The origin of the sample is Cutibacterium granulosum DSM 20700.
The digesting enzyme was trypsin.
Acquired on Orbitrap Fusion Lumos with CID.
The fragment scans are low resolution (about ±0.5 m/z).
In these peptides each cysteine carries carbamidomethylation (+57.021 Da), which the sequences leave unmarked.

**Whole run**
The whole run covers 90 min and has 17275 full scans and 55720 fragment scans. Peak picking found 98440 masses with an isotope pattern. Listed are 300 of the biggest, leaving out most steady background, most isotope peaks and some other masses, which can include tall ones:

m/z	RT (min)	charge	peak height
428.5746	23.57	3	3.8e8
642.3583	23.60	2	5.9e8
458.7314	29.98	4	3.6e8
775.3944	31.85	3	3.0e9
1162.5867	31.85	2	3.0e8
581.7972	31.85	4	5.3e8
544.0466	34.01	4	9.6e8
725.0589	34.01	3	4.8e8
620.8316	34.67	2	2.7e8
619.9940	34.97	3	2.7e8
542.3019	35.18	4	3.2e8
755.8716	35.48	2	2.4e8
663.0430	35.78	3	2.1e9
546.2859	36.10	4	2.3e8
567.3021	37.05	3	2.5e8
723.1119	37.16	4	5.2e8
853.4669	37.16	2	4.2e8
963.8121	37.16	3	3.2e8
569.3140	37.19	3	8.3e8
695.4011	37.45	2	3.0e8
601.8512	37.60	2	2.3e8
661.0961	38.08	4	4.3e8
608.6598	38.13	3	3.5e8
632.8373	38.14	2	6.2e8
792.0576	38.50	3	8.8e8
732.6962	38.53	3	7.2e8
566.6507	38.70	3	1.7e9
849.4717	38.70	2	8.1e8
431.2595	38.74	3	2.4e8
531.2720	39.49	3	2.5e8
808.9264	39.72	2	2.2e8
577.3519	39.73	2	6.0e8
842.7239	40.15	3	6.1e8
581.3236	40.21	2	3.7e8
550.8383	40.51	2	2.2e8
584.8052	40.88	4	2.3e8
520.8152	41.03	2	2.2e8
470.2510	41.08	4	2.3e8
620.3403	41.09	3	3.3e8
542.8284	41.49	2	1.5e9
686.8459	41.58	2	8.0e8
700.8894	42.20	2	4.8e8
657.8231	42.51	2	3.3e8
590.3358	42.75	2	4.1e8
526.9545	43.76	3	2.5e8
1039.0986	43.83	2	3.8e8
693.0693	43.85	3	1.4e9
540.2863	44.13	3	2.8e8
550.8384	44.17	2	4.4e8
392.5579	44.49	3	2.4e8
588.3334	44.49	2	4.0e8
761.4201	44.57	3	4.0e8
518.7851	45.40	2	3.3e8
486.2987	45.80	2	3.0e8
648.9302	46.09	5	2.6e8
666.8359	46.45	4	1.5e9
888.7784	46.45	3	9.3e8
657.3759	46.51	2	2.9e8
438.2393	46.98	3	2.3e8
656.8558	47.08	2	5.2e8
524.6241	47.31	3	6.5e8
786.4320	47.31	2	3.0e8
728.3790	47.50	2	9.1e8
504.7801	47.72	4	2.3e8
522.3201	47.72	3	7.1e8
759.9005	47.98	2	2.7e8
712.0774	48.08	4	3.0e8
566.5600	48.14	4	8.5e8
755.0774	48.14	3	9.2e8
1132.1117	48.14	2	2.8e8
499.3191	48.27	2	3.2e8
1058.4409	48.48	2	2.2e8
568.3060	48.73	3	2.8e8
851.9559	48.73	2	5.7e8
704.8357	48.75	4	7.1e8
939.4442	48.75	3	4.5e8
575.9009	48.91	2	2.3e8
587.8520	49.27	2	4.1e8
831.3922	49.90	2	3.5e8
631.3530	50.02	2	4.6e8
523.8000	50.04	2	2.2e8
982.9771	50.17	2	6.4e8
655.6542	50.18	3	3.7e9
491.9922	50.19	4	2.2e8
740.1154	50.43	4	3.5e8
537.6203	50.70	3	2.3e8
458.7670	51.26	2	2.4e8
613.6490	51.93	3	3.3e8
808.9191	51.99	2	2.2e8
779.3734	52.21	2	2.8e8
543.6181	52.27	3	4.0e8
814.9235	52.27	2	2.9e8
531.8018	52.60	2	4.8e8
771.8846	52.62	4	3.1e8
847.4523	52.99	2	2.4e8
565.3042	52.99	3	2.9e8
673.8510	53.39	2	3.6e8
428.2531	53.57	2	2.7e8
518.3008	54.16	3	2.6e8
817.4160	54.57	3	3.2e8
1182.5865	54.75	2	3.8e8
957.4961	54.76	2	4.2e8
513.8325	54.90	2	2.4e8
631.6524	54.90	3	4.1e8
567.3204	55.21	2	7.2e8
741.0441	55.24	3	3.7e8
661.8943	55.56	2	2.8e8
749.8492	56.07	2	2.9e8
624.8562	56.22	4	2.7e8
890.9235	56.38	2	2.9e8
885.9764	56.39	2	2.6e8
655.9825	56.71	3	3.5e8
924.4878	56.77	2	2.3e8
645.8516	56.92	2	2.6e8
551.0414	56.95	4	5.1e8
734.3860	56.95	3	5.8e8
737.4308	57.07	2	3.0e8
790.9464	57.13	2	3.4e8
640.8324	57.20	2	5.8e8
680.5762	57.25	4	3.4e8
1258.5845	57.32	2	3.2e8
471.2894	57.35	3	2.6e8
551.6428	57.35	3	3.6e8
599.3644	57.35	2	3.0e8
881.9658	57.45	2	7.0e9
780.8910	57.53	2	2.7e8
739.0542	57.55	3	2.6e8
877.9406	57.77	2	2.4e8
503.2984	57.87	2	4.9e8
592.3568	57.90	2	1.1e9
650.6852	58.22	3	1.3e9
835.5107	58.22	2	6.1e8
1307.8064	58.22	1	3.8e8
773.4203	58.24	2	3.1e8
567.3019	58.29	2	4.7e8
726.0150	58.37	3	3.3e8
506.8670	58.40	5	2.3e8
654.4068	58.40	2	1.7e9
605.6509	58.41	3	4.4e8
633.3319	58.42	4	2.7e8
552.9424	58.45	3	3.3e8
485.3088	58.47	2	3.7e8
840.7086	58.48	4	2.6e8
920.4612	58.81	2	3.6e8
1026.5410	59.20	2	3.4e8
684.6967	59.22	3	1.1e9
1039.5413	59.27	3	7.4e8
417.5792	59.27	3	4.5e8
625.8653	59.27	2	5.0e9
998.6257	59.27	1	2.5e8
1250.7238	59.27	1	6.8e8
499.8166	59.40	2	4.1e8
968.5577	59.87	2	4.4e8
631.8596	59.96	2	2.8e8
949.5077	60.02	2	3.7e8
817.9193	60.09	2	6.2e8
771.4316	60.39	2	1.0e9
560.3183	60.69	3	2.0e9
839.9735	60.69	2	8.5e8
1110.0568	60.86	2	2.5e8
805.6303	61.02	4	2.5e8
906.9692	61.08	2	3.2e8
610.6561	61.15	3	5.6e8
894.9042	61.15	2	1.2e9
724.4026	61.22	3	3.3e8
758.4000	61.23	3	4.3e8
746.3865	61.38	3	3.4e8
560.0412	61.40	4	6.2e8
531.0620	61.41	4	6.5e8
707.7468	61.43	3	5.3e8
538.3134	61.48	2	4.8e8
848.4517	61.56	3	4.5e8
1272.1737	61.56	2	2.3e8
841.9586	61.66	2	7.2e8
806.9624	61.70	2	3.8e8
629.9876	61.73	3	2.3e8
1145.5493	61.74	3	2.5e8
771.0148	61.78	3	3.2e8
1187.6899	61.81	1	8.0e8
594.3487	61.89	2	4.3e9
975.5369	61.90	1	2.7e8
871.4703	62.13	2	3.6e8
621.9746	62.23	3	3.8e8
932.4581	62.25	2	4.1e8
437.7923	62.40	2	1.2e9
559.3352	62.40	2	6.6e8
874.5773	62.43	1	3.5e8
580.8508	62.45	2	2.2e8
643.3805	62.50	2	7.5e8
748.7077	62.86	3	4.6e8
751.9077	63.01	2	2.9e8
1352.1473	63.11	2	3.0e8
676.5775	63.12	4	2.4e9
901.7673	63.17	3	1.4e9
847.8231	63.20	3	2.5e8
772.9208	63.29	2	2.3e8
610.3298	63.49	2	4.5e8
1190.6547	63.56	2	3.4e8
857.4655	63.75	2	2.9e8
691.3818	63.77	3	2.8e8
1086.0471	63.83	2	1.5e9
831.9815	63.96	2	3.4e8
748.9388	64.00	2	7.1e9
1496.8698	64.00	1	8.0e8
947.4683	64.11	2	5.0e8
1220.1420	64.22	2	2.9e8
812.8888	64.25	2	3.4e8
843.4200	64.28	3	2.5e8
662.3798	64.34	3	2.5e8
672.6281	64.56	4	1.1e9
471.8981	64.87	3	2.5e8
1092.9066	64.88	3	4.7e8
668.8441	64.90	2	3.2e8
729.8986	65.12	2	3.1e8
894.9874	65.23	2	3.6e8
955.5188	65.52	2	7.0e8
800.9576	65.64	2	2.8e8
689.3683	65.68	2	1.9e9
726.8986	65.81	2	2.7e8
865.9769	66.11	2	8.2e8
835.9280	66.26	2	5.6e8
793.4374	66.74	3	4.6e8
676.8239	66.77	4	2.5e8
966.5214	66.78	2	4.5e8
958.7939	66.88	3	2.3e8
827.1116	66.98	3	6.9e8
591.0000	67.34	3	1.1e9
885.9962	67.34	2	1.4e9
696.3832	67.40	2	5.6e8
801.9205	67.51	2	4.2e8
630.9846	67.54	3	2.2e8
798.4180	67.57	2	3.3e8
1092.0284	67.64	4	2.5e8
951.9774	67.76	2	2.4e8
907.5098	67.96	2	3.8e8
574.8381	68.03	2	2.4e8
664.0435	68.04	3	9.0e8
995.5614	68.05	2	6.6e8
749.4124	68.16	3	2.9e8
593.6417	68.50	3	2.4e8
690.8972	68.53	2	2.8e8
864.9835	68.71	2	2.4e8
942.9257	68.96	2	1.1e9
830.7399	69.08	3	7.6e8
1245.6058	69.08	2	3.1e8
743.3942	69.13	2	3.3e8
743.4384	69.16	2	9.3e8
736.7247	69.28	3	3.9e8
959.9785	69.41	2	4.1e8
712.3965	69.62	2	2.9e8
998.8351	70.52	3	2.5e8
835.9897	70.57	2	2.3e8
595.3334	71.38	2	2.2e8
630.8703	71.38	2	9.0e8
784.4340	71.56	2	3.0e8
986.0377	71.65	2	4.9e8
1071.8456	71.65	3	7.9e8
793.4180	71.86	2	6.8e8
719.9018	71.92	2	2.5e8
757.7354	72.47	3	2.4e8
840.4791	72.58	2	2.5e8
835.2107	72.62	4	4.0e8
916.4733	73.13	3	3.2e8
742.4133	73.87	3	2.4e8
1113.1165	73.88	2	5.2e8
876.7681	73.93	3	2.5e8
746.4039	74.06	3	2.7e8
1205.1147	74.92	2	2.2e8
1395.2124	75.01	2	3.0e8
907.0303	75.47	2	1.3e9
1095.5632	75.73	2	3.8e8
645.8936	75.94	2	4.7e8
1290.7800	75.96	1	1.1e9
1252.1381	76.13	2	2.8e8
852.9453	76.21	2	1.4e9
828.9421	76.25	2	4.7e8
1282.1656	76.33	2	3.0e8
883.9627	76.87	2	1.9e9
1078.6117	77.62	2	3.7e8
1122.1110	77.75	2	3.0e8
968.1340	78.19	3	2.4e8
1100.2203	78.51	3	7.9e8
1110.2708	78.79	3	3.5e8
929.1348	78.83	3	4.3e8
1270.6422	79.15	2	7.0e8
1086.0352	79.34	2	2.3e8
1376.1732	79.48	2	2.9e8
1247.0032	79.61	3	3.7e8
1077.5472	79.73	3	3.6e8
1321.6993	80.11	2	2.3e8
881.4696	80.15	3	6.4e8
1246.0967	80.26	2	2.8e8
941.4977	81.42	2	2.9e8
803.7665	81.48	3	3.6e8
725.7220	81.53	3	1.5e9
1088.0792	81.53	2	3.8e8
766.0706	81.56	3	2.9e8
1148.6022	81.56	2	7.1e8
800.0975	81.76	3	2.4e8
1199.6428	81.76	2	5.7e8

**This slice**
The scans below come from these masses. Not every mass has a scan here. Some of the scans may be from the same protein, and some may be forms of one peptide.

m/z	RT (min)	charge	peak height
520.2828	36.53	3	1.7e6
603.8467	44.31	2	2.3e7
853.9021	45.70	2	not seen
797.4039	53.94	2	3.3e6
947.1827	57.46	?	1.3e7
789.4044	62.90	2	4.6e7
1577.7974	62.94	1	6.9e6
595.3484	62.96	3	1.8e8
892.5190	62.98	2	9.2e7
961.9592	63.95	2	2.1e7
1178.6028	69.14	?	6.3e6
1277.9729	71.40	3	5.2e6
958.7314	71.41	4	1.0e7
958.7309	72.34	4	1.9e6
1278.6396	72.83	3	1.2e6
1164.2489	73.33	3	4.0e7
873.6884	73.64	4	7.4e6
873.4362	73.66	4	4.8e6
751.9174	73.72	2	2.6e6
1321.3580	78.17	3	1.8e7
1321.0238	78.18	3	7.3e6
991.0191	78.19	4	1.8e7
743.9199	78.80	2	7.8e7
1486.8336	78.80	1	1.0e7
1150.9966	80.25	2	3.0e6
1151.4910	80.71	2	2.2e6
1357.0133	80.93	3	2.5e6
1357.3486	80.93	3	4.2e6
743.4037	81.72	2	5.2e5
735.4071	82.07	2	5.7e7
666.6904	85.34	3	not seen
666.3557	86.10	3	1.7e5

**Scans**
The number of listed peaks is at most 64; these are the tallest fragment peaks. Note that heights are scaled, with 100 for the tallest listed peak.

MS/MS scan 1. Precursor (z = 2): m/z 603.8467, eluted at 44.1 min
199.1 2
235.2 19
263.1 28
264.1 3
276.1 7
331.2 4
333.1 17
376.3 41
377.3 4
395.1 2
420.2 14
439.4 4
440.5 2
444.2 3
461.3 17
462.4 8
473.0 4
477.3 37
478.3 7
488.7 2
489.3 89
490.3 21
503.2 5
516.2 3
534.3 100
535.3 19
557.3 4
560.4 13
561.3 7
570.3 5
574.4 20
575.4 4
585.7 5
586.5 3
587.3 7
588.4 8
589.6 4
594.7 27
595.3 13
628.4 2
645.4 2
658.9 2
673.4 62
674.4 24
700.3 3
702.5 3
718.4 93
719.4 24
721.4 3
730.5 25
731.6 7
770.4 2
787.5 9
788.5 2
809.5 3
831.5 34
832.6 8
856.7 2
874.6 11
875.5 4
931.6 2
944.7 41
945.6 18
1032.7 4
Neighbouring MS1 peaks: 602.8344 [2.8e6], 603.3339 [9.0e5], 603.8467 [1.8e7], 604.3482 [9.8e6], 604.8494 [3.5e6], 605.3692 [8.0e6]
Peak identities:
mz,ion
235.2,a2
263.1,b2
276.1,y2
333.1,y3
376.3,b3
377.3,b3 M+1
420.2,y4
461.3,a4
473.0,y10^2
477.3,y5
478.3,y5 M+1
489.3,b4
490.3,b4 M+1
534.3,y6
535.3,y6 M+1
574.4,a5
587.3,y7-18
588.4,y7-17
594.7,p-18^2
673.4,b6
674.4,b6 M+1
700.3,y8-18
702.5,a7
718.4,y8
719.4,y8 M+1
730.5,b7
731.6,b7 M+1
787.5,b8
788.5,b8 M+1
831.5,y9
832.6,y9 M+1
856.7,b9-18
874.6,b9
875.5,b9 M+1
931.6,b10
944.7,y10
945.6,y10 M+1
1032.7,b11
Peptide call: YVLIIAGGSGTR (high, 99%)

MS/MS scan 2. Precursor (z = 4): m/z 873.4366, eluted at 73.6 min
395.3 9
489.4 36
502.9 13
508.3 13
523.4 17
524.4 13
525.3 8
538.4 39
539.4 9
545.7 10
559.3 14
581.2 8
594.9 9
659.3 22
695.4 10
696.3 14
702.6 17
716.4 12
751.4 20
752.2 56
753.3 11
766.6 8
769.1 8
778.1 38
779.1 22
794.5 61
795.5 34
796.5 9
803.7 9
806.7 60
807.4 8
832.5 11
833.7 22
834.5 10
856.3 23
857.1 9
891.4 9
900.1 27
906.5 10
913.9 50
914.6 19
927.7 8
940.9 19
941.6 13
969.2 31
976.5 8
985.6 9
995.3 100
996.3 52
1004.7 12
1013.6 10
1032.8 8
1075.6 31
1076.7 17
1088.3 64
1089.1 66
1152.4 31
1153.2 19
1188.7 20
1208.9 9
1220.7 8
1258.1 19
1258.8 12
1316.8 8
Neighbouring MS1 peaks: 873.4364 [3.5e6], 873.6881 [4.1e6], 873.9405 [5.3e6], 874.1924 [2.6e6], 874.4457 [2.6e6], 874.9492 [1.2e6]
Peak identities:
mz,ion
489.4,y9^2
502.9,b10^2
538.4,b11^2
559.3,y5
594.9,b12^2
695.4,b7
752.2,b14^2
766.6,a8
778.1,y14^2
794.5,b8
795.5,b8 M+1
833.7,b15^2
856.3,y16^2
891.4,b9
900.1,y24^3
906.5,y8
913.9,y17^2
940.9,b17^2 or b26^3
969.2,b18^2
976.5,a10
995.3,y18^2
1004.7,b10
1075.6,b11
1076.7,b11 M+1
1088.3,y19^2
1152.4,y20^2
1188.7,b12
1208.9,y21^2
1258.1,b23^2
1316.8,b13
Peptide call: AGCHVVAVPLAIQWYDVGSFETLAPHLPDDGR (high, 99%)

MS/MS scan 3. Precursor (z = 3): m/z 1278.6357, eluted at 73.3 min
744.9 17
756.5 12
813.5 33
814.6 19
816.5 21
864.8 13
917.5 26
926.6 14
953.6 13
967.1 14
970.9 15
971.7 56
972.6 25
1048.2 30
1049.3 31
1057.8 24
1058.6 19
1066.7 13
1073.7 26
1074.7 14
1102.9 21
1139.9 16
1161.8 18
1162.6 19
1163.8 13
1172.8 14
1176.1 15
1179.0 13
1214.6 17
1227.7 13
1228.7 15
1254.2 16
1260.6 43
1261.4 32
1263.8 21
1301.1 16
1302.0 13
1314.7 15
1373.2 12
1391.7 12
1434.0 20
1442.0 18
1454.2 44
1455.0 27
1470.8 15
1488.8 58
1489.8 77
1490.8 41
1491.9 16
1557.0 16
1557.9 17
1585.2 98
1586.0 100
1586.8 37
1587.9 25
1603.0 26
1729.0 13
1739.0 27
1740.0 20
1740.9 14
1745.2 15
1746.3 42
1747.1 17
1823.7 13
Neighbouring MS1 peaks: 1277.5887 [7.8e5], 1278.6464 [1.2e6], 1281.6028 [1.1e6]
Peak identities:
mz,ion
744.9,y13^2
864.8,b17^2
1161.8,y10
1391.7,y12
1470.8,y13-18
1488.8,y13
1729.0,b17
Peptide call: AALN(deam)HGFEIAETDSSALVTFGVIPTEPNTGFGYLHR as its M+1 isotope (very low, 35%) or AALNHGFEIAETDSSALVTFGVIPTEPNTGFGYLHR as its M+2 isotope (very low, 15%) or AALNHGFEIAETDSSALVTFGVIPTEPN(deam)TGFGYLHR as its M+1 isotope (very low, 10%)
Deamidation and a 13C precursor both add about 1 Da.

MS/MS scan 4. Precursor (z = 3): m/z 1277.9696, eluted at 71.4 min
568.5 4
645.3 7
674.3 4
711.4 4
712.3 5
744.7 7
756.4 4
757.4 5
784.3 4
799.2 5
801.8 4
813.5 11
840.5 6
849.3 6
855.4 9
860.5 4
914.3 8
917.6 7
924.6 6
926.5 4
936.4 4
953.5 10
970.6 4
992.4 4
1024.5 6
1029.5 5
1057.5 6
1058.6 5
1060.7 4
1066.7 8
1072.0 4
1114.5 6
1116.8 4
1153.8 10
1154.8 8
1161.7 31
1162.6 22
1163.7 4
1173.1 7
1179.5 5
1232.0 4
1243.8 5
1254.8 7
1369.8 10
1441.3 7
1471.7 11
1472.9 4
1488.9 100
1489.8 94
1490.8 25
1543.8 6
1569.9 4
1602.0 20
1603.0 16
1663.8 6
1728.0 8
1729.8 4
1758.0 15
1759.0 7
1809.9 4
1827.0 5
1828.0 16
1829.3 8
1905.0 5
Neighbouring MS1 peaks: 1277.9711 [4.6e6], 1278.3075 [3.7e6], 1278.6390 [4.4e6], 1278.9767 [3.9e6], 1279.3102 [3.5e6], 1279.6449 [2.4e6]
Peak identities:
mz,ion
711.4,b7
840.5,b8
914.3,b18^2
953.5,y17^2 or b9
1024.5,b10
1066.7,b21^2
1153.8,b11
1154.8,b11 M+1
1161.7,y10
1162.6,y10 M+1
1254.8,b12
1369.8,b13
1471.7,y13-17
1472.9,y13-17 M+1
1488.9,y13
1489.8,y13 M+1
1543.8,b15
1602.0,y14
1603.0,y14 M+1
1728.0,b17
1758.0,y16
1759.0,y16 M+1
1827.0,b18
1905.0,y17
Peptide call: AALNHGFEIAETDSSALVTFGVIPTEPNTGFGYLHR (high, 99%)

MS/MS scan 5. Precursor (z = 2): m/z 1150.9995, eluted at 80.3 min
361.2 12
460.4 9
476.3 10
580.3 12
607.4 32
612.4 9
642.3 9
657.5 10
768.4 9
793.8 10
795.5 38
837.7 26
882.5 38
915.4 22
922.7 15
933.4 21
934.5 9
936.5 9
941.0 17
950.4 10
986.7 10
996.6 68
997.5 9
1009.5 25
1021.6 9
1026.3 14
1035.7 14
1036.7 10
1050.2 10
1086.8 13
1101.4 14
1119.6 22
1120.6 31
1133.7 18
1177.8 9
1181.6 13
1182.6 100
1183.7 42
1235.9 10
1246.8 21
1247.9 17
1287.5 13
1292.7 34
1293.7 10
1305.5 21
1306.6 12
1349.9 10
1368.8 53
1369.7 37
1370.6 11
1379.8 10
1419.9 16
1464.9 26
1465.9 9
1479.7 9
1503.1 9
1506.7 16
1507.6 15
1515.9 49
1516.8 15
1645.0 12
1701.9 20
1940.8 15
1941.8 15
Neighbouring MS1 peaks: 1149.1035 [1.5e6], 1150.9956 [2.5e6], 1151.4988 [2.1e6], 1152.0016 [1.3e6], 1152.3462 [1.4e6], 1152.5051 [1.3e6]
Peak identities:
mz,ion
361.2,y2
460.4,y3
607.4,y4
657.5,b6
768.4,b7-18
795.5,y6
882.5,y7
915.4,b8-18
933.4,b8
934.5,b8 M+1
996.6,y8
997.5,y8 M+1
1026.3,y16^2
1119.6,b9
1182.6,y9
1183.7,y9 M+1
1287.5,b10-18
1305.5,b10
1306.6,b10 M+1
1368.8,y10
1369.7,y10 M+1
1506.7,b12
1507.6,b12 M+1
1515.9,y11
1516.8,y11 M+1
1701.9,y13
1940.8,b16
1941.8,b16 M+1
Peptide call: SYFDSGEFWWNSGMFVWR (high, 99%)

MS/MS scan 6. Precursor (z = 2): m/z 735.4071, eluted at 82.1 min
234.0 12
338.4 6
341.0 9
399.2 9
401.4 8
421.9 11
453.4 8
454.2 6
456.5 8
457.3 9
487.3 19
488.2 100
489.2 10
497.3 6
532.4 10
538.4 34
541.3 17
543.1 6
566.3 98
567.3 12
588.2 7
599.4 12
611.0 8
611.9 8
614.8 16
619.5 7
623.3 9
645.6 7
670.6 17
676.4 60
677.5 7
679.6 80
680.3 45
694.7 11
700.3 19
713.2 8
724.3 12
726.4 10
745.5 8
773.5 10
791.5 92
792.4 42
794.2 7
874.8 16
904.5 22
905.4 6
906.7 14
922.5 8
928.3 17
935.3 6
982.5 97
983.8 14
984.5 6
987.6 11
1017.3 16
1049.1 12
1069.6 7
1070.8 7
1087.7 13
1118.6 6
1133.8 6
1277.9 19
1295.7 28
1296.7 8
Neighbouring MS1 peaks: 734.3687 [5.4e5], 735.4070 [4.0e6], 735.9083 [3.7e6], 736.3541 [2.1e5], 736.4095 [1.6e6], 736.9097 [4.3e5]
Peak identities:
mz,ion
338.4,b3
401.4,y3
453.4,b4
488.2,y4
489.2,y4 M+1
538.4,a5
566.3,b5
567.3,b5 M+1
619.5,y5
623.3,y11^2
676.4,y6
677.5,y6 M+1
679.6,b6
680.3,y12^2
726.4,p-18^2
773.5,y7-18
791.5,y7
792.4,y7 M+1
904.5,y8
905.4,y8 M+1
982.5,b9
1069.6,b10
1295.7,b12
1296.7,b12 M+1
Peptide call: (pyro)-QLLDLIDGMSLLR (high, 99%)

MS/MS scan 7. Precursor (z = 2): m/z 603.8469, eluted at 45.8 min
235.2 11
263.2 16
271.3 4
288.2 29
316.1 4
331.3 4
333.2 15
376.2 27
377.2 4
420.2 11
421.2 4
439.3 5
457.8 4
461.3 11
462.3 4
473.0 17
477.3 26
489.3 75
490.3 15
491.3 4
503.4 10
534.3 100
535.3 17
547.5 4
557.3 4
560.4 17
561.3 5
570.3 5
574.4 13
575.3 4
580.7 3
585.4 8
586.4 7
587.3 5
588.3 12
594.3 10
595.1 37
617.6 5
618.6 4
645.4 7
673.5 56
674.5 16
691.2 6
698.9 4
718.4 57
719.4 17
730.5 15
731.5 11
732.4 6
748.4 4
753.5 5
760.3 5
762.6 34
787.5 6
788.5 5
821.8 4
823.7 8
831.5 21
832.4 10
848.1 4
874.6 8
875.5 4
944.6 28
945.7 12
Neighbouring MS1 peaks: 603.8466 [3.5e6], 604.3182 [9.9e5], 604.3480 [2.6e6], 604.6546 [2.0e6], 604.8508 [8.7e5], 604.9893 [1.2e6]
Same precursor as scan 1, but 2 min later. Shared peaks include that scan's y3, y4, y5, y6, y8, y9, y10 and y10^2.
Peak identities:
mz,ion
235.2,a2
263.2,b2
316.1,y3-17
333.2,y3
376.2,b3
377.2,b3 M+1
420.2,y4
421.2,y4 M+1
461.3,a4
473.0,y10^2
477.3,y5
489.3,b4
490.3,b4 M+1
534.3,y6
535.3,y6 M+1
574.4,a5
585.4,b5-17
588.3,y7-17
595.1,p-18^2
673.5,b6
674.5,b6 M+1
718.4,y8
719.4,y8 M+1
730.5,b7
787.5,b8
831.5,y9
832.4,y9 M+1
874.6,b9
875.5,b9 M+1
944.6,y10
945.7,y10 M+1
Peptide call: YVLIIAGGSGTR (high, 99%)

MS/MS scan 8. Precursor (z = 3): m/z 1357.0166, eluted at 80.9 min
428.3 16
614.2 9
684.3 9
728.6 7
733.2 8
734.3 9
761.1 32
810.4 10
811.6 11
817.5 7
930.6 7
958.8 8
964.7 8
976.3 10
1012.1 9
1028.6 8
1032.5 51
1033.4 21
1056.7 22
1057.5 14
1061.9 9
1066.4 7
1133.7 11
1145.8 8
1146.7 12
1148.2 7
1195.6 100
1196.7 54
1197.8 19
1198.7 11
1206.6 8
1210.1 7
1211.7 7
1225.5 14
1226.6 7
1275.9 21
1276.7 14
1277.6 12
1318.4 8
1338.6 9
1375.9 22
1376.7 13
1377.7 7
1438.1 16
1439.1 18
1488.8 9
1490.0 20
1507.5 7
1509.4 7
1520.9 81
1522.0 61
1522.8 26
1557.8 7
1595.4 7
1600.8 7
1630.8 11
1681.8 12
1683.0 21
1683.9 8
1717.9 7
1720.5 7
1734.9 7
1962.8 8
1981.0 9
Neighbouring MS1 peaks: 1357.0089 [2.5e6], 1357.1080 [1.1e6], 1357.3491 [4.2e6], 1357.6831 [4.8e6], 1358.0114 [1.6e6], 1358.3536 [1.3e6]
Peak identities:
mz,ion
428.3,y4
614.2,y6
761.1,y15^2
810.4,b8
817.5,y16^2
1028.6,a10
1056.7,b10
1057.5,b10 M+1
1195.6,y12
1196.7,y12 M+1
1438.1,b27^2
1507.5,y29^2
1520.9,y15
1522.0,y15 M+1
Peptide call: GVVPDENVFVCTGQAYADVVSDILPEVPGSNILGEPVGR (low, 60%)

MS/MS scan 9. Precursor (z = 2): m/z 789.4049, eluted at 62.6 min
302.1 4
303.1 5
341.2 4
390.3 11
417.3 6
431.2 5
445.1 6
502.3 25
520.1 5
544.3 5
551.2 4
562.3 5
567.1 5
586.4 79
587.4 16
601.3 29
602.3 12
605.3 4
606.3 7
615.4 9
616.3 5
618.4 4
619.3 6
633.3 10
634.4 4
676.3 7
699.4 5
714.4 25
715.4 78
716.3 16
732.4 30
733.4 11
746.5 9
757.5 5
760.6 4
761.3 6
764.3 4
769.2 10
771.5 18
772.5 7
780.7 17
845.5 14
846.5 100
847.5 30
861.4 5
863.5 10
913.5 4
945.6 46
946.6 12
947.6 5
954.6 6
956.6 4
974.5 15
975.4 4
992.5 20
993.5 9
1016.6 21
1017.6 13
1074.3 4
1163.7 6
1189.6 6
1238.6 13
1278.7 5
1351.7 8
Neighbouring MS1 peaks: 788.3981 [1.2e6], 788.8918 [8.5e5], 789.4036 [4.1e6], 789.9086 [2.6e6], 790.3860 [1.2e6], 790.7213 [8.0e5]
Peak identities:
mz,ion
303.1,y3
390.3,y4
544.3,b5-18
562.3,b5
586.4,y6
587.4,y6 M+1
615.4,b6-18
633.3,b6
634.4,b6 M+1
714.4,b7-18
715.4,y7
716.3,y7 M+1
732.4,b7
733.4,b7 M+1
780.7,p-18^2
845.5,b8-18
846.5,y8
847.5,y8 M+1
863.5,b8
945.6,y9
946.6,y9 M+1
974.5,b9-18
975.4,b9-18 M+1
992.5,b9
993.5,b9 M+1
1016.6,y10
1017.6,y10 M+1
1163.7,y11
1278.7,y12
Peptide call: ISVDFAVMEPVSAGR (high, 99%)

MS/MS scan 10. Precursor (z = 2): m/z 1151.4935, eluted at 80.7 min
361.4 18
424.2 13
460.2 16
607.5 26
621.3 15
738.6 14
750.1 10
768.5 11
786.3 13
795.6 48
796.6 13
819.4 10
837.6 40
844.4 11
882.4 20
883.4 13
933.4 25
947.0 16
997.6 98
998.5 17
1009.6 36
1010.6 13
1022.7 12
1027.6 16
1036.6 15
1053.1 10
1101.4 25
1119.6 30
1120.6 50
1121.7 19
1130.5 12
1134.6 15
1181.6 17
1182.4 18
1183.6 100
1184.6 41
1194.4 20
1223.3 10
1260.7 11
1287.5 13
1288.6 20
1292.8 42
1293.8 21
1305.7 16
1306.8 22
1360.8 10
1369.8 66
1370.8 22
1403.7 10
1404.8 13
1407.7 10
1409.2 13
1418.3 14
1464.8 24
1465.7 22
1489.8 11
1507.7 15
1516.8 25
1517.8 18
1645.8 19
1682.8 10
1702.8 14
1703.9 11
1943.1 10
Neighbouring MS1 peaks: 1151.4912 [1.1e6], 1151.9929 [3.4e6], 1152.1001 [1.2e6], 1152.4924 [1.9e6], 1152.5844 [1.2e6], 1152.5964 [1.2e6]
Against scan 5, this peptide measures about 0.99 Da heavier. Shared peaks include scan 5's b8, b9, b10, y2, y3, y4, y6 and y7.
Peak identities:
mz,ion
361.4,y2
460.2,y3
607.5,y4
738.6,y5
750.1,y11-18^2
768.5,b7-18
786.3,b7
795.6,y6
796.6,y6 M+1
882.4,y7
883.4,y7 M+1
933.4,b8
997.6,y8
998.5,y8 M+1
1101.4,b9-18
1119.6,b9
1183.6,y9
1184.6,y9 M+1
1287.5,b10-18
1305.7,b10
1369.8,y10
1370.8,y10 M+1
1403.7,b11-17
1507.7,b12
1516.8,y11
1517.8,y11 M+1
1645.8,y12
1702.8,y13
1703.9,y13 M+1
Peptide call: SYFDSGEFWWN(deam)SGMFVWR (high, 98%)

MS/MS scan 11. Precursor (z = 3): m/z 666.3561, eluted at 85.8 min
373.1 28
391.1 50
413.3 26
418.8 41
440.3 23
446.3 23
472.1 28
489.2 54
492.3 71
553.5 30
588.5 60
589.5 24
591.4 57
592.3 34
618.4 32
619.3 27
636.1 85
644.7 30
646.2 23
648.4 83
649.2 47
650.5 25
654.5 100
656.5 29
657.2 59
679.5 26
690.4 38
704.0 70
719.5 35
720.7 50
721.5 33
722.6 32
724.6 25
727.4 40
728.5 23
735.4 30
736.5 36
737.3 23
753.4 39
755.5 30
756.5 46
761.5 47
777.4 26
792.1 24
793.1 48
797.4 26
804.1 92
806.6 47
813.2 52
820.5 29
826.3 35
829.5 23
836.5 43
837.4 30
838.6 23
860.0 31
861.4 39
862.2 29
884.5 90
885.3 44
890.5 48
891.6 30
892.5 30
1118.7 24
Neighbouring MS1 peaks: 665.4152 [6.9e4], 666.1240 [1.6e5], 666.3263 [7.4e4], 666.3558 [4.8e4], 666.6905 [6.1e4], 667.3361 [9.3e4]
Peak identities:
mz,ion
391.1,y3
440.3,b10-18^2
492.3,y4
553.5,b12^2
591.4,y5
636.1,y12^2
654.5,b14^2
656.5,b7
690.4,y6
704.0,b15^2
727.4,b8
728.5,b8 M+1
753.4,b16^2
756.5,y15^2
761.5,y7
804.1,b17^2
813.2,y16^2
892.5,y8
Peptide call: SDAVLAVAGLHAMAVVTTDR (high, 99%)

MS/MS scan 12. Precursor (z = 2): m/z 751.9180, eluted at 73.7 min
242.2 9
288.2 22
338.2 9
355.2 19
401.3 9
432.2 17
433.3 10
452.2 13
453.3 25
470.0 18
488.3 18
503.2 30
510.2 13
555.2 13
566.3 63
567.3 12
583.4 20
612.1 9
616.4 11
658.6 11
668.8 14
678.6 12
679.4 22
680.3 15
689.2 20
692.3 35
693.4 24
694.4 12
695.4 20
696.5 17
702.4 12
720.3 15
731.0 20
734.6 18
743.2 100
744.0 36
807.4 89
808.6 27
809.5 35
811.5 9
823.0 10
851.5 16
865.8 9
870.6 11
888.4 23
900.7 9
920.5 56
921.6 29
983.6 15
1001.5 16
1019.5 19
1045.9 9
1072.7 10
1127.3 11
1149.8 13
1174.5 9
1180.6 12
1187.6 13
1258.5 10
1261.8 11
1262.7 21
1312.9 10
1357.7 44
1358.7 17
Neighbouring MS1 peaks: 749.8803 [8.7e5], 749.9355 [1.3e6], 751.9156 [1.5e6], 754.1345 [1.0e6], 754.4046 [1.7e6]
Peak identities:
mz,ion
242.2,b2
288.2,y2
338.2,b3-17
355.2,b3
401.3,y3
452.2,b4-18
453.3,b4-17
488.3,y4
566.3,b5-17
567.3,b5-17 M+1
583.4,b5
679.4,b6-17
692.3,y6
743.2,p-18^2
807.4,y7
811.5,b7
851.5,b8-17
920.5,y8
921.6,y8 M+1
1187.6,a11
1261.8,y11
Peptide call: QLLDLIDGM(ox)SLLR (high, 99%)

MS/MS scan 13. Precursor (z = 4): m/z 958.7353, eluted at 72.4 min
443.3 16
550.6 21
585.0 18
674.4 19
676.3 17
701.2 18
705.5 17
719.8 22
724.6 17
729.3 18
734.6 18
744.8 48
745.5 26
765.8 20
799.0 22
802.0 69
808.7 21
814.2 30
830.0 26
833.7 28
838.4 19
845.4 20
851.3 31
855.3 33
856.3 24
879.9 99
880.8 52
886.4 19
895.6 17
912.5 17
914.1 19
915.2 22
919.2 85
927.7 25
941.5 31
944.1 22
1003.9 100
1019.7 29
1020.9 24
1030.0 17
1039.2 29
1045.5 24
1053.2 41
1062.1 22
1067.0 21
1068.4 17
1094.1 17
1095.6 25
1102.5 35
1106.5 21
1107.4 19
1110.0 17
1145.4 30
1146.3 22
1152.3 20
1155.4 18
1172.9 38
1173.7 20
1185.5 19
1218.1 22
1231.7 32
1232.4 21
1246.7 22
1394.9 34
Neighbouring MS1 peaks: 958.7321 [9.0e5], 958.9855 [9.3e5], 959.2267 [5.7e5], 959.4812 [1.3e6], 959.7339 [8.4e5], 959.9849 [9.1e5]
Peak identities:
mz,ion
914.1,b18^2
1003.9,y18^2
1053.2,y19^2
1067.0,b21^2
1110.0,y20^2
1145.4,y21^2
1172.9,b23^2
1232.4,y23^2
Peptide call: AALNHGFEIAETDSSALVTFGVIPTEPNTGFGYLHR (fairly high, 90%)

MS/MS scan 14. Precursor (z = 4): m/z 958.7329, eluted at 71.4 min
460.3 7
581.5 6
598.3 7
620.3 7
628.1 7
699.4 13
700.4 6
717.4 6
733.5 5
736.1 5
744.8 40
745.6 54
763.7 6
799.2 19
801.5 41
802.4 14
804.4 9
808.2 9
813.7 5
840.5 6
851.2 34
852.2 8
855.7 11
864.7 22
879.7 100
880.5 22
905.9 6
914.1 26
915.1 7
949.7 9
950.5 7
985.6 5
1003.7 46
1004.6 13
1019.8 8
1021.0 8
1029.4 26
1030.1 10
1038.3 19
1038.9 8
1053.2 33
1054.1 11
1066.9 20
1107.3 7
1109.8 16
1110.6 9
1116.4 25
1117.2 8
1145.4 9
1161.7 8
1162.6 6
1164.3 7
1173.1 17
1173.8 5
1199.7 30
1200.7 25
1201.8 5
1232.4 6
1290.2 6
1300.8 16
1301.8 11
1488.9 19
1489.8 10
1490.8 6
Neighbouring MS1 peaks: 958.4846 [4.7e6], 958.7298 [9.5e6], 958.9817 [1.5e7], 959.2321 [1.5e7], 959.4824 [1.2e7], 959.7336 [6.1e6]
The same precursor as scan 13. The peaks in common include scan 13's b18^2, b21^2, b23^2, y18^2, y19^2, y20^2, y21^2 and y23^2.
Peak identities:
mz,ion
581.5,y10^2
744.8,y13^2
801.5,y14^2
808.2,b16^2
840.5,b8
851.2,y15^2
864.7,b17^2
879.7,y16^2
914.1,b18^2
1003.7,y18^2
1038.3,b20^2
1053.2,y19^2
1066.9,b21^2
1109.8,y20^2
1116.4,b22^2
1145.4,y21^2
1161.7,y10
1162.6,y10 M+1
1173.1,b23^2
1232.4,y23^2
1488.9,y13
1489.8,y13 M+1
Peptide call: AALNHGFEIAETDSSALVTFGVIPTEPNTGFGYLHR (fairly high, 90%)

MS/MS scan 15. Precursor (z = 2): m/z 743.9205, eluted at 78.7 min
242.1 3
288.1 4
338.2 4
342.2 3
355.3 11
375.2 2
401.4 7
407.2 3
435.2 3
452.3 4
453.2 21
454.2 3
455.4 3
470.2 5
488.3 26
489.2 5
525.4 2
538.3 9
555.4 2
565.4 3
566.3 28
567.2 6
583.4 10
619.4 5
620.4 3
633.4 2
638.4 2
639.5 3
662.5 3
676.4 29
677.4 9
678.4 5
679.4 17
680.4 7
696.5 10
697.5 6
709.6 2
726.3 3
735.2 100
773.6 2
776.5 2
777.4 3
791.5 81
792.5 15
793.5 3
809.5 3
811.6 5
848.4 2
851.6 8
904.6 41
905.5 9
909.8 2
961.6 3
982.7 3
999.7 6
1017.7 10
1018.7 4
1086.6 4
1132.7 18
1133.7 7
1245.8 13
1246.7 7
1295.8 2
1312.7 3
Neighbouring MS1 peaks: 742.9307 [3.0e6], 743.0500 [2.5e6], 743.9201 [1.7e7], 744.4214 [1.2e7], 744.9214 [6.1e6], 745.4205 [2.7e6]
Against scan 12, this peptide measures about 16.00 Da lighter. Recurring here: that scan's b2, b3, b5, b7, y2, y3 and y4. Moved by the same mass: scan 12's y6 to 676.4, y7 to 791.5, y8 to 904.6, y11 to 1245.8.
Peak identities:
mz,ion
242.1,b2
288.1,y2
338.2,b3-17
355.3,b3
401.4,y3
452.3,b4-18
453.2,b4-17
454.2,b4-17 M+1
470.2,b4
488.3,y4
489.2,y4 M+1
555.4,a5
565.4,b5-18
566.3,b5-17
567.2,b5-17 M+1
583.4,b5
619.4,y5
620.4,y5 M+1
676.4,y6
677.4,y6 M+1
679.4,b6-17
680.4,b6-17 M+1
696.5,b6
697.5,b6 M+1
735.2,p-18^2
791.5,y7
792.5,y7 M+1
811.6,b7
904.6,y8
905.5,y8 M+1
1017.7,y9
1018.7,y9 M+1
1086.6,b10
1132.7,y10
1133.7,y10 M+1
1245.8,y11
1246.7,y11 M+1
1295.8,b12-17
1312.7,b12
Peptide call: QLLDLIDGMSLLR (high, 99%)

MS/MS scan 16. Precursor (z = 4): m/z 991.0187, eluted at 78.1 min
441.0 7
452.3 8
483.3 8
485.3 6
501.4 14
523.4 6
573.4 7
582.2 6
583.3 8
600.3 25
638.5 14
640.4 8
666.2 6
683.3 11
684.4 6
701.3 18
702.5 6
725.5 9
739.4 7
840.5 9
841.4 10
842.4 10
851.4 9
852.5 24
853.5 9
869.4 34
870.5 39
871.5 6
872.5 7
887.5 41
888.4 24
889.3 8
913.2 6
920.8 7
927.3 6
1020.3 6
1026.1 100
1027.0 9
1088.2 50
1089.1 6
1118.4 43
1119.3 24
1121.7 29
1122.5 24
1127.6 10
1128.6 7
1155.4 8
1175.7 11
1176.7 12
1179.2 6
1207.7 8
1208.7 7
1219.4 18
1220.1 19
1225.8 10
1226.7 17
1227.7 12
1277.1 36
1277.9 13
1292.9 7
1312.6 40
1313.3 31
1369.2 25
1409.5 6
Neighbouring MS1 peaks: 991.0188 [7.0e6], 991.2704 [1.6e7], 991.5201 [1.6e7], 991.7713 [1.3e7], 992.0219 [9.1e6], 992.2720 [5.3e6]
Peak identities:
mz,ion
483.3,b5-18
501.4,b5
582.2,b6-18
583.3,b6-17
600.3,b6
683.3,b7-18
701.3,b7
702.5,b7 M+1
869.4,b8-18 or y25-18^3
870.5,y16^2 or b8-17
887.5,b8
888.4,b8 M+1
927.3,y17^2
1118.4,y21^2
1175.7,y22^2
1207.7,b12-18
1219.4,y23^2
1225.8,b12
1277.1,y24^2
1312.6,y25^2
1369.2,y26^2
Peptide call: DSLNAVTWPAAVIADSDPDAVIATVTADHIIRPVSGFR (fairly high, 90%)

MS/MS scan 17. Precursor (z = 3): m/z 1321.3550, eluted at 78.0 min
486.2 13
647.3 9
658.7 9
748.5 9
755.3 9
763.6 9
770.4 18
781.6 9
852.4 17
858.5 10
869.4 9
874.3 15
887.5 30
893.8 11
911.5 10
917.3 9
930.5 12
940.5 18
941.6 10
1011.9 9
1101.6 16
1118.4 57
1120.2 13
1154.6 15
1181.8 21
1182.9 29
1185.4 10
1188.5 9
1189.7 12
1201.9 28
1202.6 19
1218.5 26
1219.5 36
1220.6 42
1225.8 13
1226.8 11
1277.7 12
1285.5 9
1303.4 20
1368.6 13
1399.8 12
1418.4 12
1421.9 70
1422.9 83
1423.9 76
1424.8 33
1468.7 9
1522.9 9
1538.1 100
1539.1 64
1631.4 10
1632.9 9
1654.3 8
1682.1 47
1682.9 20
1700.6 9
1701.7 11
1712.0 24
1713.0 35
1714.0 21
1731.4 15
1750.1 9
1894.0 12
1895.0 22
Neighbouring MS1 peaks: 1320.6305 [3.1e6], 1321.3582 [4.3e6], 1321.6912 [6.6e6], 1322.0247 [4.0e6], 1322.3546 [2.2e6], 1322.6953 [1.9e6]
Peak identities:
mz,ion
869.4,b8-18 or y25-18^3
887.5,b8
1011.9,y19^2
1118.4,y21^2
1154.6,y33^3
1181.8,y10
1219.5,y23^2
1225.8,b12
1226.8,b12 M+1
1368.6,y26^2
1418.4,y27^2
1468.7,y13
1538.1,y30^2
1731.4,y33^2
1894.0,b37^2
Peptide call: DSLNAVTWPAAVIADSDPDAVIATVTADHIIRPVSGFR as its M+1 isotope (fairly high, 90%)

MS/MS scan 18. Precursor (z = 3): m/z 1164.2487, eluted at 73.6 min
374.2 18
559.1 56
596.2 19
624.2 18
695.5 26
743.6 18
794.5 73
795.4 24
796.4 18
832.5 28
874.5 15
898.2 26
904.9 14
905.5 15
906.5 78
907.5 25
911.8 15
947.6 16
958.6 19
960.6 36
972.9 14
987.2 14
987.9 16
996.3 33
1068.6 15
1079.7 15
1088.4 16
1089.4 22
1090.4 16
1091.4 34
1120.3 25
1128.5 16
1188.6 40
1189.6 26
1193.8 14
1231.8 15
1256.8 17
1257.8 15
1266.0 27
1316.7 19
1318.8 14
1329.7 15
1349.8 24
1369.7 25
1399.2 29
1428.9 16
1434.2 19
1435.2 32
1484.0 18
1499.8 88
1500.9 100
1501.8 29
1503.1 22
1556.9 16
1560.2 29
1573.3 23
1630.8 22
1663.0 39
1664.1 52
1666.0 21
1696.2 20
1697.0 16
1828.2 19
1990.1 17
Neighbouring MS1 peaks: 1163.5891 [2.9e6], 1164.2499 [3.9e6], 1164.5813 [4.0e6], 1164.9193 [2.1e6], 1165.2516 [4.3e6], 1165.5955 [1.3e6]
The same neutral mass as scan 2, in a different charge state and at about the same time. Recurring here: scan 2's b7, b8, b12, b13, y5, y8 and y19^2.
Peak identities:
mz,ion
559.1,y5
596.2,a6 or y11^2
624.2,b6
695.5,b7
794.5,b8
795.4,b8 M+1
906.5,y8
907.5,y8 M+1
1068.6,y29^3
1088.4,y19^2
1188.6,b12
1189.6,b12 M+1
1316.7,b13
1399.2,y25^2
1434.2,y26^2
1484.0,y27^2
1630.8,b30^2
1666.0,b15
Peptide call: AGCHVVAVPLAIQWYDVGSFETLAPHLPDDGR (fairly high, 90%)

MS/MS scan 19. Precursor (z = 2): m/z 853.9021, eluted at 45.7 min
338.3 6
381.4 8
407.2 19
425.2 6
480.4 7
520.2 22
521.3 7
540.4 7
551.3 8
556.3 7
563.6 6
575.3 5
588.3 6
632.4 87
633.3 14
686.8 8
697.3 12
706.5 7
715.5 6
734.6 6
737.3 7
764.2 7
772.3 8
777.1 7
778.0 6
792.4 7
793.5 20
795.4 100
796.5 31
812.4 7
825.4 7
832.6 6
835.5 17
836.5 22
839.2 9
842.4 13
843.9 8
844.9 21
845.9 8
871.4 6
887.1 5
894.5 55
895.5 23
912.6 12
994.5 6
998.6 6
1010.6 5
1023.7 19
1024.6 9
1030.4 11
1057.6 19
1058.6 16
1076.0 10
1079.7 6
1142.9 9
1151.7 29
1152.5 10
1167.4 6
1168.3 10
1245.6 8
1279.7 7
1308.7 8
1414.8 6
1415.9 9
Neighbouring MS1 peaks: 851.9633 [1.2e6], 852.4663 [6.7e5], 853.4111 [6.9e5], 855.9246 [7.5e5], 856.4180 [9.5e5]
Peak identities:
mz,ion
338.3,b3-18
407.2,y3
425.2,b4-18
556.3,b5
632.4,y5
633.3,y5 M+1
795.4,y6
796.5,y6 M+1
844.9,p-18^2
894.5,y7
912.6,b8
1023.7,y8
1024.6,y8 M+1
1057.6,b9-18
1151.7,y9
1414.8,b12-17
Peptide call: EPESLQEVYPQMEK (high, 99%)

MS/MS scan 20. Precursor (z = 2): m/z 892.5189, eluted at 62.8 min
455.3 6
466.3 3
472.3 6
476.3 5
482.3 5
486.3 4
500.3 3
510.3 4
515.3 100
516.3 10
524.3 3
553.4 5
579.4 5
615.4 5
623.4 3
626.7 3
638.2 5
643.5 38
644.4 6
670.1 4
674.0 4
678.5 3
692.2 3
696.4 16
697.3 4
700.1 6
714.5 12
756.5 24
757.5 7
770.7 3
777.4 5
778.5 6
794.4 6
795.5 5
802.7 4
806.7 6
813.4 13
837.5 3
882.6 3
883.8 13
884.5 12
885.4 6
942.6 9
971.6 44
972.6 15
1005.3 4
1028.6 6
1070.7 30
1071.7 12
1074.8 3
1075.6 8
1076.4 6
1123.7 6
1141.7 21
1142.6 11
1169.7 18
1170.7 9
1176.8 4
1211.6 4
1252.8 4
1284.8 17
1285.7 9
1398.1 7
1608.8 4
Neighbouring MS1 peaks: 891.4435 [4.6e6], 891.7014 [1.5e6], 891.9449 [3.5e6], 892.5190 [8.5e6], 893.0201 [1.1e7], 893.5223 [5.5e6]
Peak identities:
mz,ion
472.3,a5
482.3,b5-18
500.3,b5
515.3,y5
516.3,y5 M+1
615.4,b6
643.5,y6
644.4,y6 M+1
696.4,b7-18
697.3,b7-18 M+1
714.5,b7
756.5,y7
757.5,y7 M+1
806.7,y15^2
813.4,b8
882.6,b9-18
883.8,p-18^2
884.5,y8
885.4,y8 M+1
971.6,y9
972.6,y9 M+1
1028.6,b10
1070.7,y10
1071.7,y10 M+1
1123.7,b11-18
1141.7,b11
1142.6,b11 M+1
1169.7,y11
1170.7,y11 M+1
1252.8,b12-17
1284.8,y12
1285.7,y12 M+1
Peptide call: ATTLLDVVSQLKPATAR (high, 99%)

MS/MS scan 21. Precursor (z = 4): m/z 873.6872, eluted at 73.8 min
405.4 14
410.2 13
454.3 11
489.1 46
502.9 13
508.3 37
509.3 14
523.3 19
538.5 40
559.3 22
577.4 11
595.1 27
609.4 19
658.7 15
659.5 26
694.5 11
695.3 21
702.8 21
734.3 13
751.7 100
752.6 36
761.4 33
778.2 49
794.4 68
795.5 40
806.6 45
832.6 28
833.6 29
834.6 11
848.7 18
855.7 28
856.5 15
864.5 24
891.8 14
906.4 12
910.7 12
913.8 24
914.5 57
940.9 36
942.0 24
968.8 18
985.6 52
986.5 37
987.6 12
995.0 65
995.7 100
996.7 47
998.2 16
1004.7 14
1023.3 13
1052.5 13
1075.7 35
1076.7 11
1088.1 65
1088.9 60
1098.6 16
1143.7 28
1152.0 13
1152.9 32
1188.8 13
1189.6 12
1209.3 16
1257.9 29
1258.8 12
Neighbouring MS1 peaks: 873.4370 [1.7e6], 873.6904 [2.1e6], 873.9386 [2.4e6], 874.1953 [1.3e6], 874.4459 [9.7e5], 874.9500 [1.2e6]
Peak identities:
mz,ion
405.4,y7^2
502.9,b10^2
538.5,b11^2
559.3,y5
595.1,b12^2
609.4,y17^3
695.3,b7
734.3,y13^2
794.4,b8
795.5,b8 M+1
833.6,b15^2
906.4,y8
913.8,y17^2
940.9,b17^2 or b26^3
968.8,b18^2
995.0,y18^2
1004.7,b10
1075.7,b11
1076.7,b11 M+1
1088.1,y19^2
1152.0,y20^2
1188.8,b12
1189.6,b12 M+1
1257.9,b23^2
Peptide call: AGCHVVAVPLAIQWYDVGSFETLAPHLPDDGR as its M+1 isotope (high, 98%)

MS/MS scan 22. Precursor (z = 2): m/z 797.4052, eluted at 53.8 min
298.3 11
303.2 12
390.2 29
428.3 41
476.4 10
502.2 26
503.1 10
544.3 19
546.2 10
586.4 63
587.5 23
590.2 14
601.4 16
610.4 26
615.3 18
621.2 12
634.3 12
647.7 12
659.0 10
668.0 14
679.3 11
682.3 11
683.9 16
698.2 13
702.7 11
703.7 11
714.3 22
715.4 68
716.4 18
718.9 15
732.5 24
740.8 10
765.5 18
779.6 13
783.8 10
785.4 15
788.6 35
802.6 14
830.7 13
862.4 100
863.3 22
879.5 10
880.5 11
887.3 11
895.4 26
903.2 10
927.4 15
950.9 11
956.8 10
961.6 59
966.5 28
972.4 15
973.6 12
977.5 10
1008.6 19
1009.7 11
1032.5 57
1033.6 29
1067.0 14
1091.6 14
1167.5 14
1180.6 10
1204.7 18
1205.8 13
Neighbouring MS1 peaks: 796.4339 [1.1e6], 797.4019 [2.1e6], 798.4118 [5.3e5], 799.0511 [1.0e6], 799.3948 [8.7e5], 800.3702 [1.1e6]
Relative to scan 9, the neutral mass is about 16.00 Da heavier. The peaks in common include scan 9's b7, y3, y4, y6 and y7. Moved by the same mass: that scan's b8 to 879.5, b9 to 1008.6, y8 to 862.4, y9 to 961.6, y10 to 1032.5.
Peak identities:
mz,ion
303.2,y3
390.2,y4
544.3,b5-18
586.4,y6
587.5,y6 M+1
615.3,b6-18
715.4,y7
716.4,y7 M+1
732.5,b7
788.6,p-18^2
862.4,y8
863.3,y8 M+1
879.5,b8
961.6,y9
1008.6,b9
1009.7,b9 M+1
1032.5,y10
1033.6,y10 M+1
1204.7,b11
1205.8,b11 M+1
Peptide call: ISVDFAVM(ox)EPVSAGR (high, 99%)

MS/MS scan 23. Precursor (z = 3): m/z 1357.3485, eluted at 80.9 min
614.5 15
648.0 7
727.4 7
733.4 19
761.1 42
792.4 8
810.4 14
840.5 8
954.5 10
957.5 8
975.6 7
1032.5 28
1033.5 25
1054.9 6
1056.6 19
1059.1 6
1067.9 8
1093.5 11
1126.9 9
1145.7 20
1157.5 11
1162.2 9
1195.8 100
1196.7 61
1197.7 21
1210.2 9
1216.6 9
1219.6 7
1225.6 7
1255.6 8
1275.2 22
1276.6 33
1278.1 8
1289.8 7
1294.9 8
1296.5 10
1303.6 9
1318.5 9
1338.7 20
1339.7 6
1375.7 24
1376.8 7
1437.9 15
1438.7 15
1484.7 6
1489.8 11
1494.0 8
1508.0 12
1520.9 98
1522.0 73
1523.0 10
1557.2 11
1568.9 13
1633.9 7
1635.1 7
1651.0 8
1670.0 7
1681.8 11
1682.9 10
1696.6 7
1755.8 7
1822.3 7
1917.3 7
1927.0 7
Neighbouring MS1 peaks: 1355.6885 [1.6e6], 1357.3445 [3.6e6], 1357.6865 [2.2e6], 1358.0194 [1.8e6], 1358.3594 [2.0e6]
Peak identities:
mz,ion
614.5,y6
648.0,y13^2
727.4,y7
761.1,y15^2
810.4,b8
840.5,y8
957.5,b9
1056.6,b10
1162.2,b22^2
1195.8,y12
1196.7,y12 M+1
1216.6,b11
1275.2,b24^2 or y25-18^2
1289.8,a12
1294.9,y13
1437.9,b27^2
1484.7,b14-18
1520.9,y15
1522.0,y15 M+1
1557.2,y30^2
1633.9,y16
1635.1,y16 M+1
Peptide call: GVVPDENVFVCTGQAYADVVSDILPEVPGSNILGEPVGR as its M+1 isotope (fairly high, 85%)

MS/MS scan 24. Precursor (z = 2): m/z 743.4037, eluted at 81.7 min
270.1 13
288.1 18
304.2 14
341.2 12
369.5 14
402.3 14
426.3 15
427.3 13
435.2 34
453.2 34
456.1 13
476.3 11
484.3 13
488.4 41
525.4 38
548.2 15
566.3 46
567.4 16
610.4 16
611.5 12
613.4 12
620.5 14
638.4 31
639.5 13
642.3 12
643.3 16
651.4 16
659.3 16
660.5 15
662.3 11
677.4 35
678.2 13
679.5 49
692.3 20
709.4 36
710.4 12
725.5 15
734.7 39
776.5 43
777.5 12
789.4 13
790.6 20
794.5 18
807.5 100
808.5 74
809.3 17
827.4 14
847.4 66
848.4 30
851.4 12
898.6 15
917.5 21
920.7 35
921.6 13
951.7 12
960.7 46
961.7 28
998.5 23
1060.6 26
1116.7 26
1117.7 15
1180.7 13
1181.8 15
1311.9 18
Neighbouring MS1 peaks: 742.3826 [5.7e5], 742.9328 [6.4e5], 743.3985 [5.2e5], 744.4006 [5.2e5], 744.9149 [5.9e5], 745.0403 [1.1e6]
Against scan 6, the neutral mass is about 15.99 Da heavier. Shared peaks include scan 6's b4, b5, b6 and y4. Moved by the same mass: scan 6's b9 to 998.5, y6 to 692.3, y7 to 807.5, y8 to 920.7.
Peak identities:
mz,ion
288.1,y2
435.2,b4-18
453.2,b4
488.4,y4
566.3,b5
567.4,b5 M+1
662.3,b6-17
679.5,b6
692.3,y6
734.7,p-18^2
776.5,b7-18
777.5,b7-18 M+1
789.4,y7-18
794.5,b7
807.5,y7
851.4,b8
920.7,y8
921.6,y8 M+1
998.5,b9
1180.7,b11-18
Peptide call: (pyro)-QLLDLIDGM(ox)SLLR (high, 99%)

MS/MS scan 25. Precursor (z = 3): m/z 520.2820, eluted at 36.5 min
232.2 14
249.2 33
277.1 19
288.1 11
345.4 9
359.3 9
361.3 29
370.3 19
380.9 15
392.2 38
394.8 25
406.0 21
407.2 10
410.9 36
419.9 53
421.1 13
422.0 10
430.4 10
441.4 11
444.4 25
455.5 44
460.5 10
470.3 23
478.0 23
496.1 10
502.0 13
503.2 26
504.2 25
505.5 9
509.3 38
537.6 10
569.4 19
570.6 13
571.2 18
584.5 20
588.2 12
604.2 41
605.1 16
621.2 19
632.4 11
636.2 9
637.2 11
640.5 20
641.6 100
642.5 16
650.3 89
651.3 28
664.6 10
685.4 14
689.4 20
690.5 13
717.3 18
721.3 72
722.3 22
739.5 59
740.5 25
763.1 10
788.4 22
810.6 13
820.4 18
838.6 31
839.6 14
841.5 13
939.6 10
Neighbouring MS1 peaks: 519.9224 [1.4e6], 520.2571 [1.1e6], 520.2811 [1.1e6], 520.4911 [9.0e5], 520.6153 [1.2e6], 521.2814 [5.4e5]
Peak identities:
mz,ion
232.2,y2
361.3,y6^2 or b7-18^2
370.3,b7^2
392.2,y3
410.9,y7^2
419.9,b8^2
455.5,b9^2
460.5,y8^2
470.3,b4
569.4,b5
584.5,b11^2
640.5,b6
650.3,y5
651.3,y5 M+1
664.6,b12^2
721.3,y6
722.3,y6 M+1
739.5,b7
740.5,b7 M+1
820.4,y7
838.6,b8
839.6,b8 M+1
Peptide call: VKELVAVVAEECGR (high, 99%)

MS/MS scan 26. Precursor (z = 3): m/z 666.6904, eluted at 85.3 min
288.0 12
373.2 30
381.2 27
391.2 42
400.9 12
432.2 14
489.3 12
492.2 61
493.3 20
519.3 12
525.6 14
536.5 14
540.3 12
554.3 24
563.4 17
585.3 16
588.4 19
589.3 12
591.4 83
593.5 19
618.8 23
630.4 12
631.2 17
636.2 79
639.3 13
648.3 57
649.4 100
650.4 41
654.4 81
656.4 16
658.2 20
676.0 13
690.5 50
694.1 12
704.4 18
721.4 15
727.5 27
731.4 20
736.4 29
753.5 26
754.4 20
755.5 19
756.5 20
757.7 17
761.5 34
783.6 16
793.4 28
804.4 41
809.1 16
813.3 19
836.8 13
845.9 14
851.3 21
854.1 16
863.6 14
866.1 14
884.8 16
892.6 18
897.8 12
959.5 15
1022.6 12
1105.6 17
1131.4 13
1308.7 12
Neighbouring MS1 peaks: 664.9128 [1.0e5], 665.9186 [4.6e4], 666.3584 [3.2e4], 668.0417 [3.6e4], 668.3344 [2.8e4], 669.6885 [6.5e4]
Peak identities:
mz,ion
373.2,b4
381.2,y7^2
391.2,y3
492.2,y4
493.3,y4 M+1
591.4,y5
618.8,b13^2
636.2,y12^2
654.4,b14^2
656.4,b7
690.5,y6
727.5,b8
753.5,b16^2
756.5,y15^2 or a9
761.5,y7
804.4,b17^2
813.3,y16^2
892.6,y8
897.8,b10 or y18^2
1105.6,b12
Peptide call: SDAVLAVAGLHAMAVVTTDR as its M+1 isotope (high, 99%)

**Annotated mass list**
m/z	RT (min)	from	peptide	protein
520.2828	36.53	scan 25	VKELVAVVAEECGR	Mannose-1-phosphate guanylyltransferase (U1EWD7)
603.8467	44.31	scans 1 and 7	YVLIIAGGSGTR	Mannose-1-phosphate guanylyltransferase (U1EWD7)
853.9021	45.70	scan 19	EPESLQEVYPQMEK	Mannose-1-phosphate guanylyltransferase (U1EWD7)
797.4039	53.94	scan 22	ISVDFAVM(ox)EPVSAGR	Mannose-1-phosphate guanylyltransferase (U1EWD7)
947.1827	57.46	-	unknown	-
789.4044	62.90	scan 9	ISVDFAVMEPVSAGR	Mannose-1-phosphate guanylyltransferase (U1EWD7)
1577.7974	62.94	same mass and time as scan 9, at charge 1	ISVDFAVMEPVSAGR	Mannose-1-phosphate guanylyltransferase (U1EWD7)
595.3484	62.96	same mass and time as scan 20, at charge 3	ATTLLDVVSQLKPATAR	Mannose-1-phosphate guanylyltransferase (U1EWD7)
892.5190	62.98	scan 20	ATTLLDVVSQLKPATAR	Mannose-1-phosphate guanylyltransferase (U1EWD7)
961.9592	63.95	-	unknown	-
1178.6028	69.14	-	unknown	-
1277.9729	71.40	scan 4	AALNHGFEIAETDSSALVTFGVIPTEPNTGFGYLHR	Mannose-1-phosphate guanylyltransferase (U1EWD7)
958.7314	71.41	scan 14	AALNHGFEIAETDSSALVTFGVIPTEPNTGFGYLHR	Mannose-1-phosphate guanylyltransferase (U1EWD7)
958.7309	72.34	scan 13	AALNHGFEIAETDSSALVTFGVIPTEPNTGFGYLHR	Mannose-1-phosphate guanylyltransferase (U1EWD7)
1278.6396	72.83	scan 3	AALN(deam)HGFEIAETDSSALVTFGVIPTEPNTGFGYLHR as its M+1 isotope (only a guess)	Mannose-1-phosphate guanylyltransferase (U1EWD7), if the peptide is right
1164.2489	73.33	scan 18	AGCHVVAVPLAIQWYDVGSFETLAPHLPDDGR	Mannose-1-phosphate guanylyltransferase (U1EWD7)
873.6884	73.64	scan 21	AGCHVVAVPLAIQWYDVGSFETLAPHLPDDGR as its M+1 isotope	Mannose-1-phosphate guanylyltransferase (U1EWD7)
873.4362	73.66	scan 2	AGCHVVAVPLAIQWYDVGSFETLAPHLPDDGR	Mannose-1-phosphate guanylyltransferase (U1EWD7)
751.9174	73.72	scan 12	QLLDLIDGM(ox)SLLR	Mannose-1-phosphate guanylyltransferase (U1EWD7)
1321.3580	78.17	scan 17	DSLNAVTWPAAVIADSDPDAVIATVTADHIIRPVSGFR as its M+1 isotope	Mannose-1-phosphate guanylyltransferase (U1EWD7)
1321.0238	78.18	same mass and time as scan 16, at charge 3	DSLNAVTWPAAVIADSDPDAVIATVTADHIIRPVSGFR	Mannose-1-phosphate guanylyltransferase (U1EWD7)
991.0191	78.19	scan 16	DSLNAVTWPAAVIADSDPDAVIATVTADHIIRPVSGFR	Mannose-1-phosphate guanylyltransferase (U1EWD7)
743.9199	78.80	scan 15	QLLDLIDGMSLLR	Mannose-1-phosphate guanylyltransferase (U1EWD7)
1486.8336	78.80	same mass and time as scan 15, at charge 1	QLLDLIDGMSLLR	Mannose-1-phosphate guanylyltransferase (U1EWD7)
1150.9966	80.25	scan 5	SYFDSGEFWWNSGMFVWR	Mannose-1-phosphate guanylyltransferase (U1EWD7)
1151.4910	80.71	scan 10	SYFDSGEFWWN(deam)SGMFVWR	Mannose-1-phosphate guanylyltransferase (U1EWD7)
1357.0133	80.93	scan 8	GVVPDENVFVCTGQAYADVVSDILPEVPGSNILGEPVGR (uncertain)	Mannose-1-phosphate guanylyltransferase (U1EWD7), if the peptide is right
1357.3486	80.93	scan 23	GVVPDENVFVCTGQAYADVVSDILPEVPGSNILGEPVGR as its M+1 isotope	Mannose-1-phosphate guanylyltransferase (U1EWD7)
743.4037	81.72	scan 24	(pyro)-QLLDLIDGM(ox)SLLR	Mannose-1-phosphate guanylyltransferase (U1EWD7)
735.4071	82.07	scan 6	(pyro)-QLLDLIDGMSLLR	Mannose-1-phosphate guanylyltransferase (U1EWD7)
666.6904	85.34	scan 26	SDAVLAVAGLHAMAVVTTDR as its M+1 isotope	Mannose-1-phosphate guanylyltransferase (U1EWD7)
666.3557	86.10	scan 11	SDAVLAVAGLHAMAVVTTDR	Mannose-1-phosphate guanylyltransferase (U1EWD7)

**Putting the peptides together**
- Scans 1, 2, 4, 5, 6, 7, 9, 10, 11, 12, 13, 14, 15, 16, 17, 18, 19, 20, 21, 22, 23, 24, 25 and 26: 12 peptides of Mannose-1-phosphate guanylyltransferase (H641_06955, U1EWD7). These scans cover residues 3-14, 26-38, 46-158, 185-219, 227-287, 310-329 and 342-355 of its 358 residues. Scans 3 and 8 may belong here too.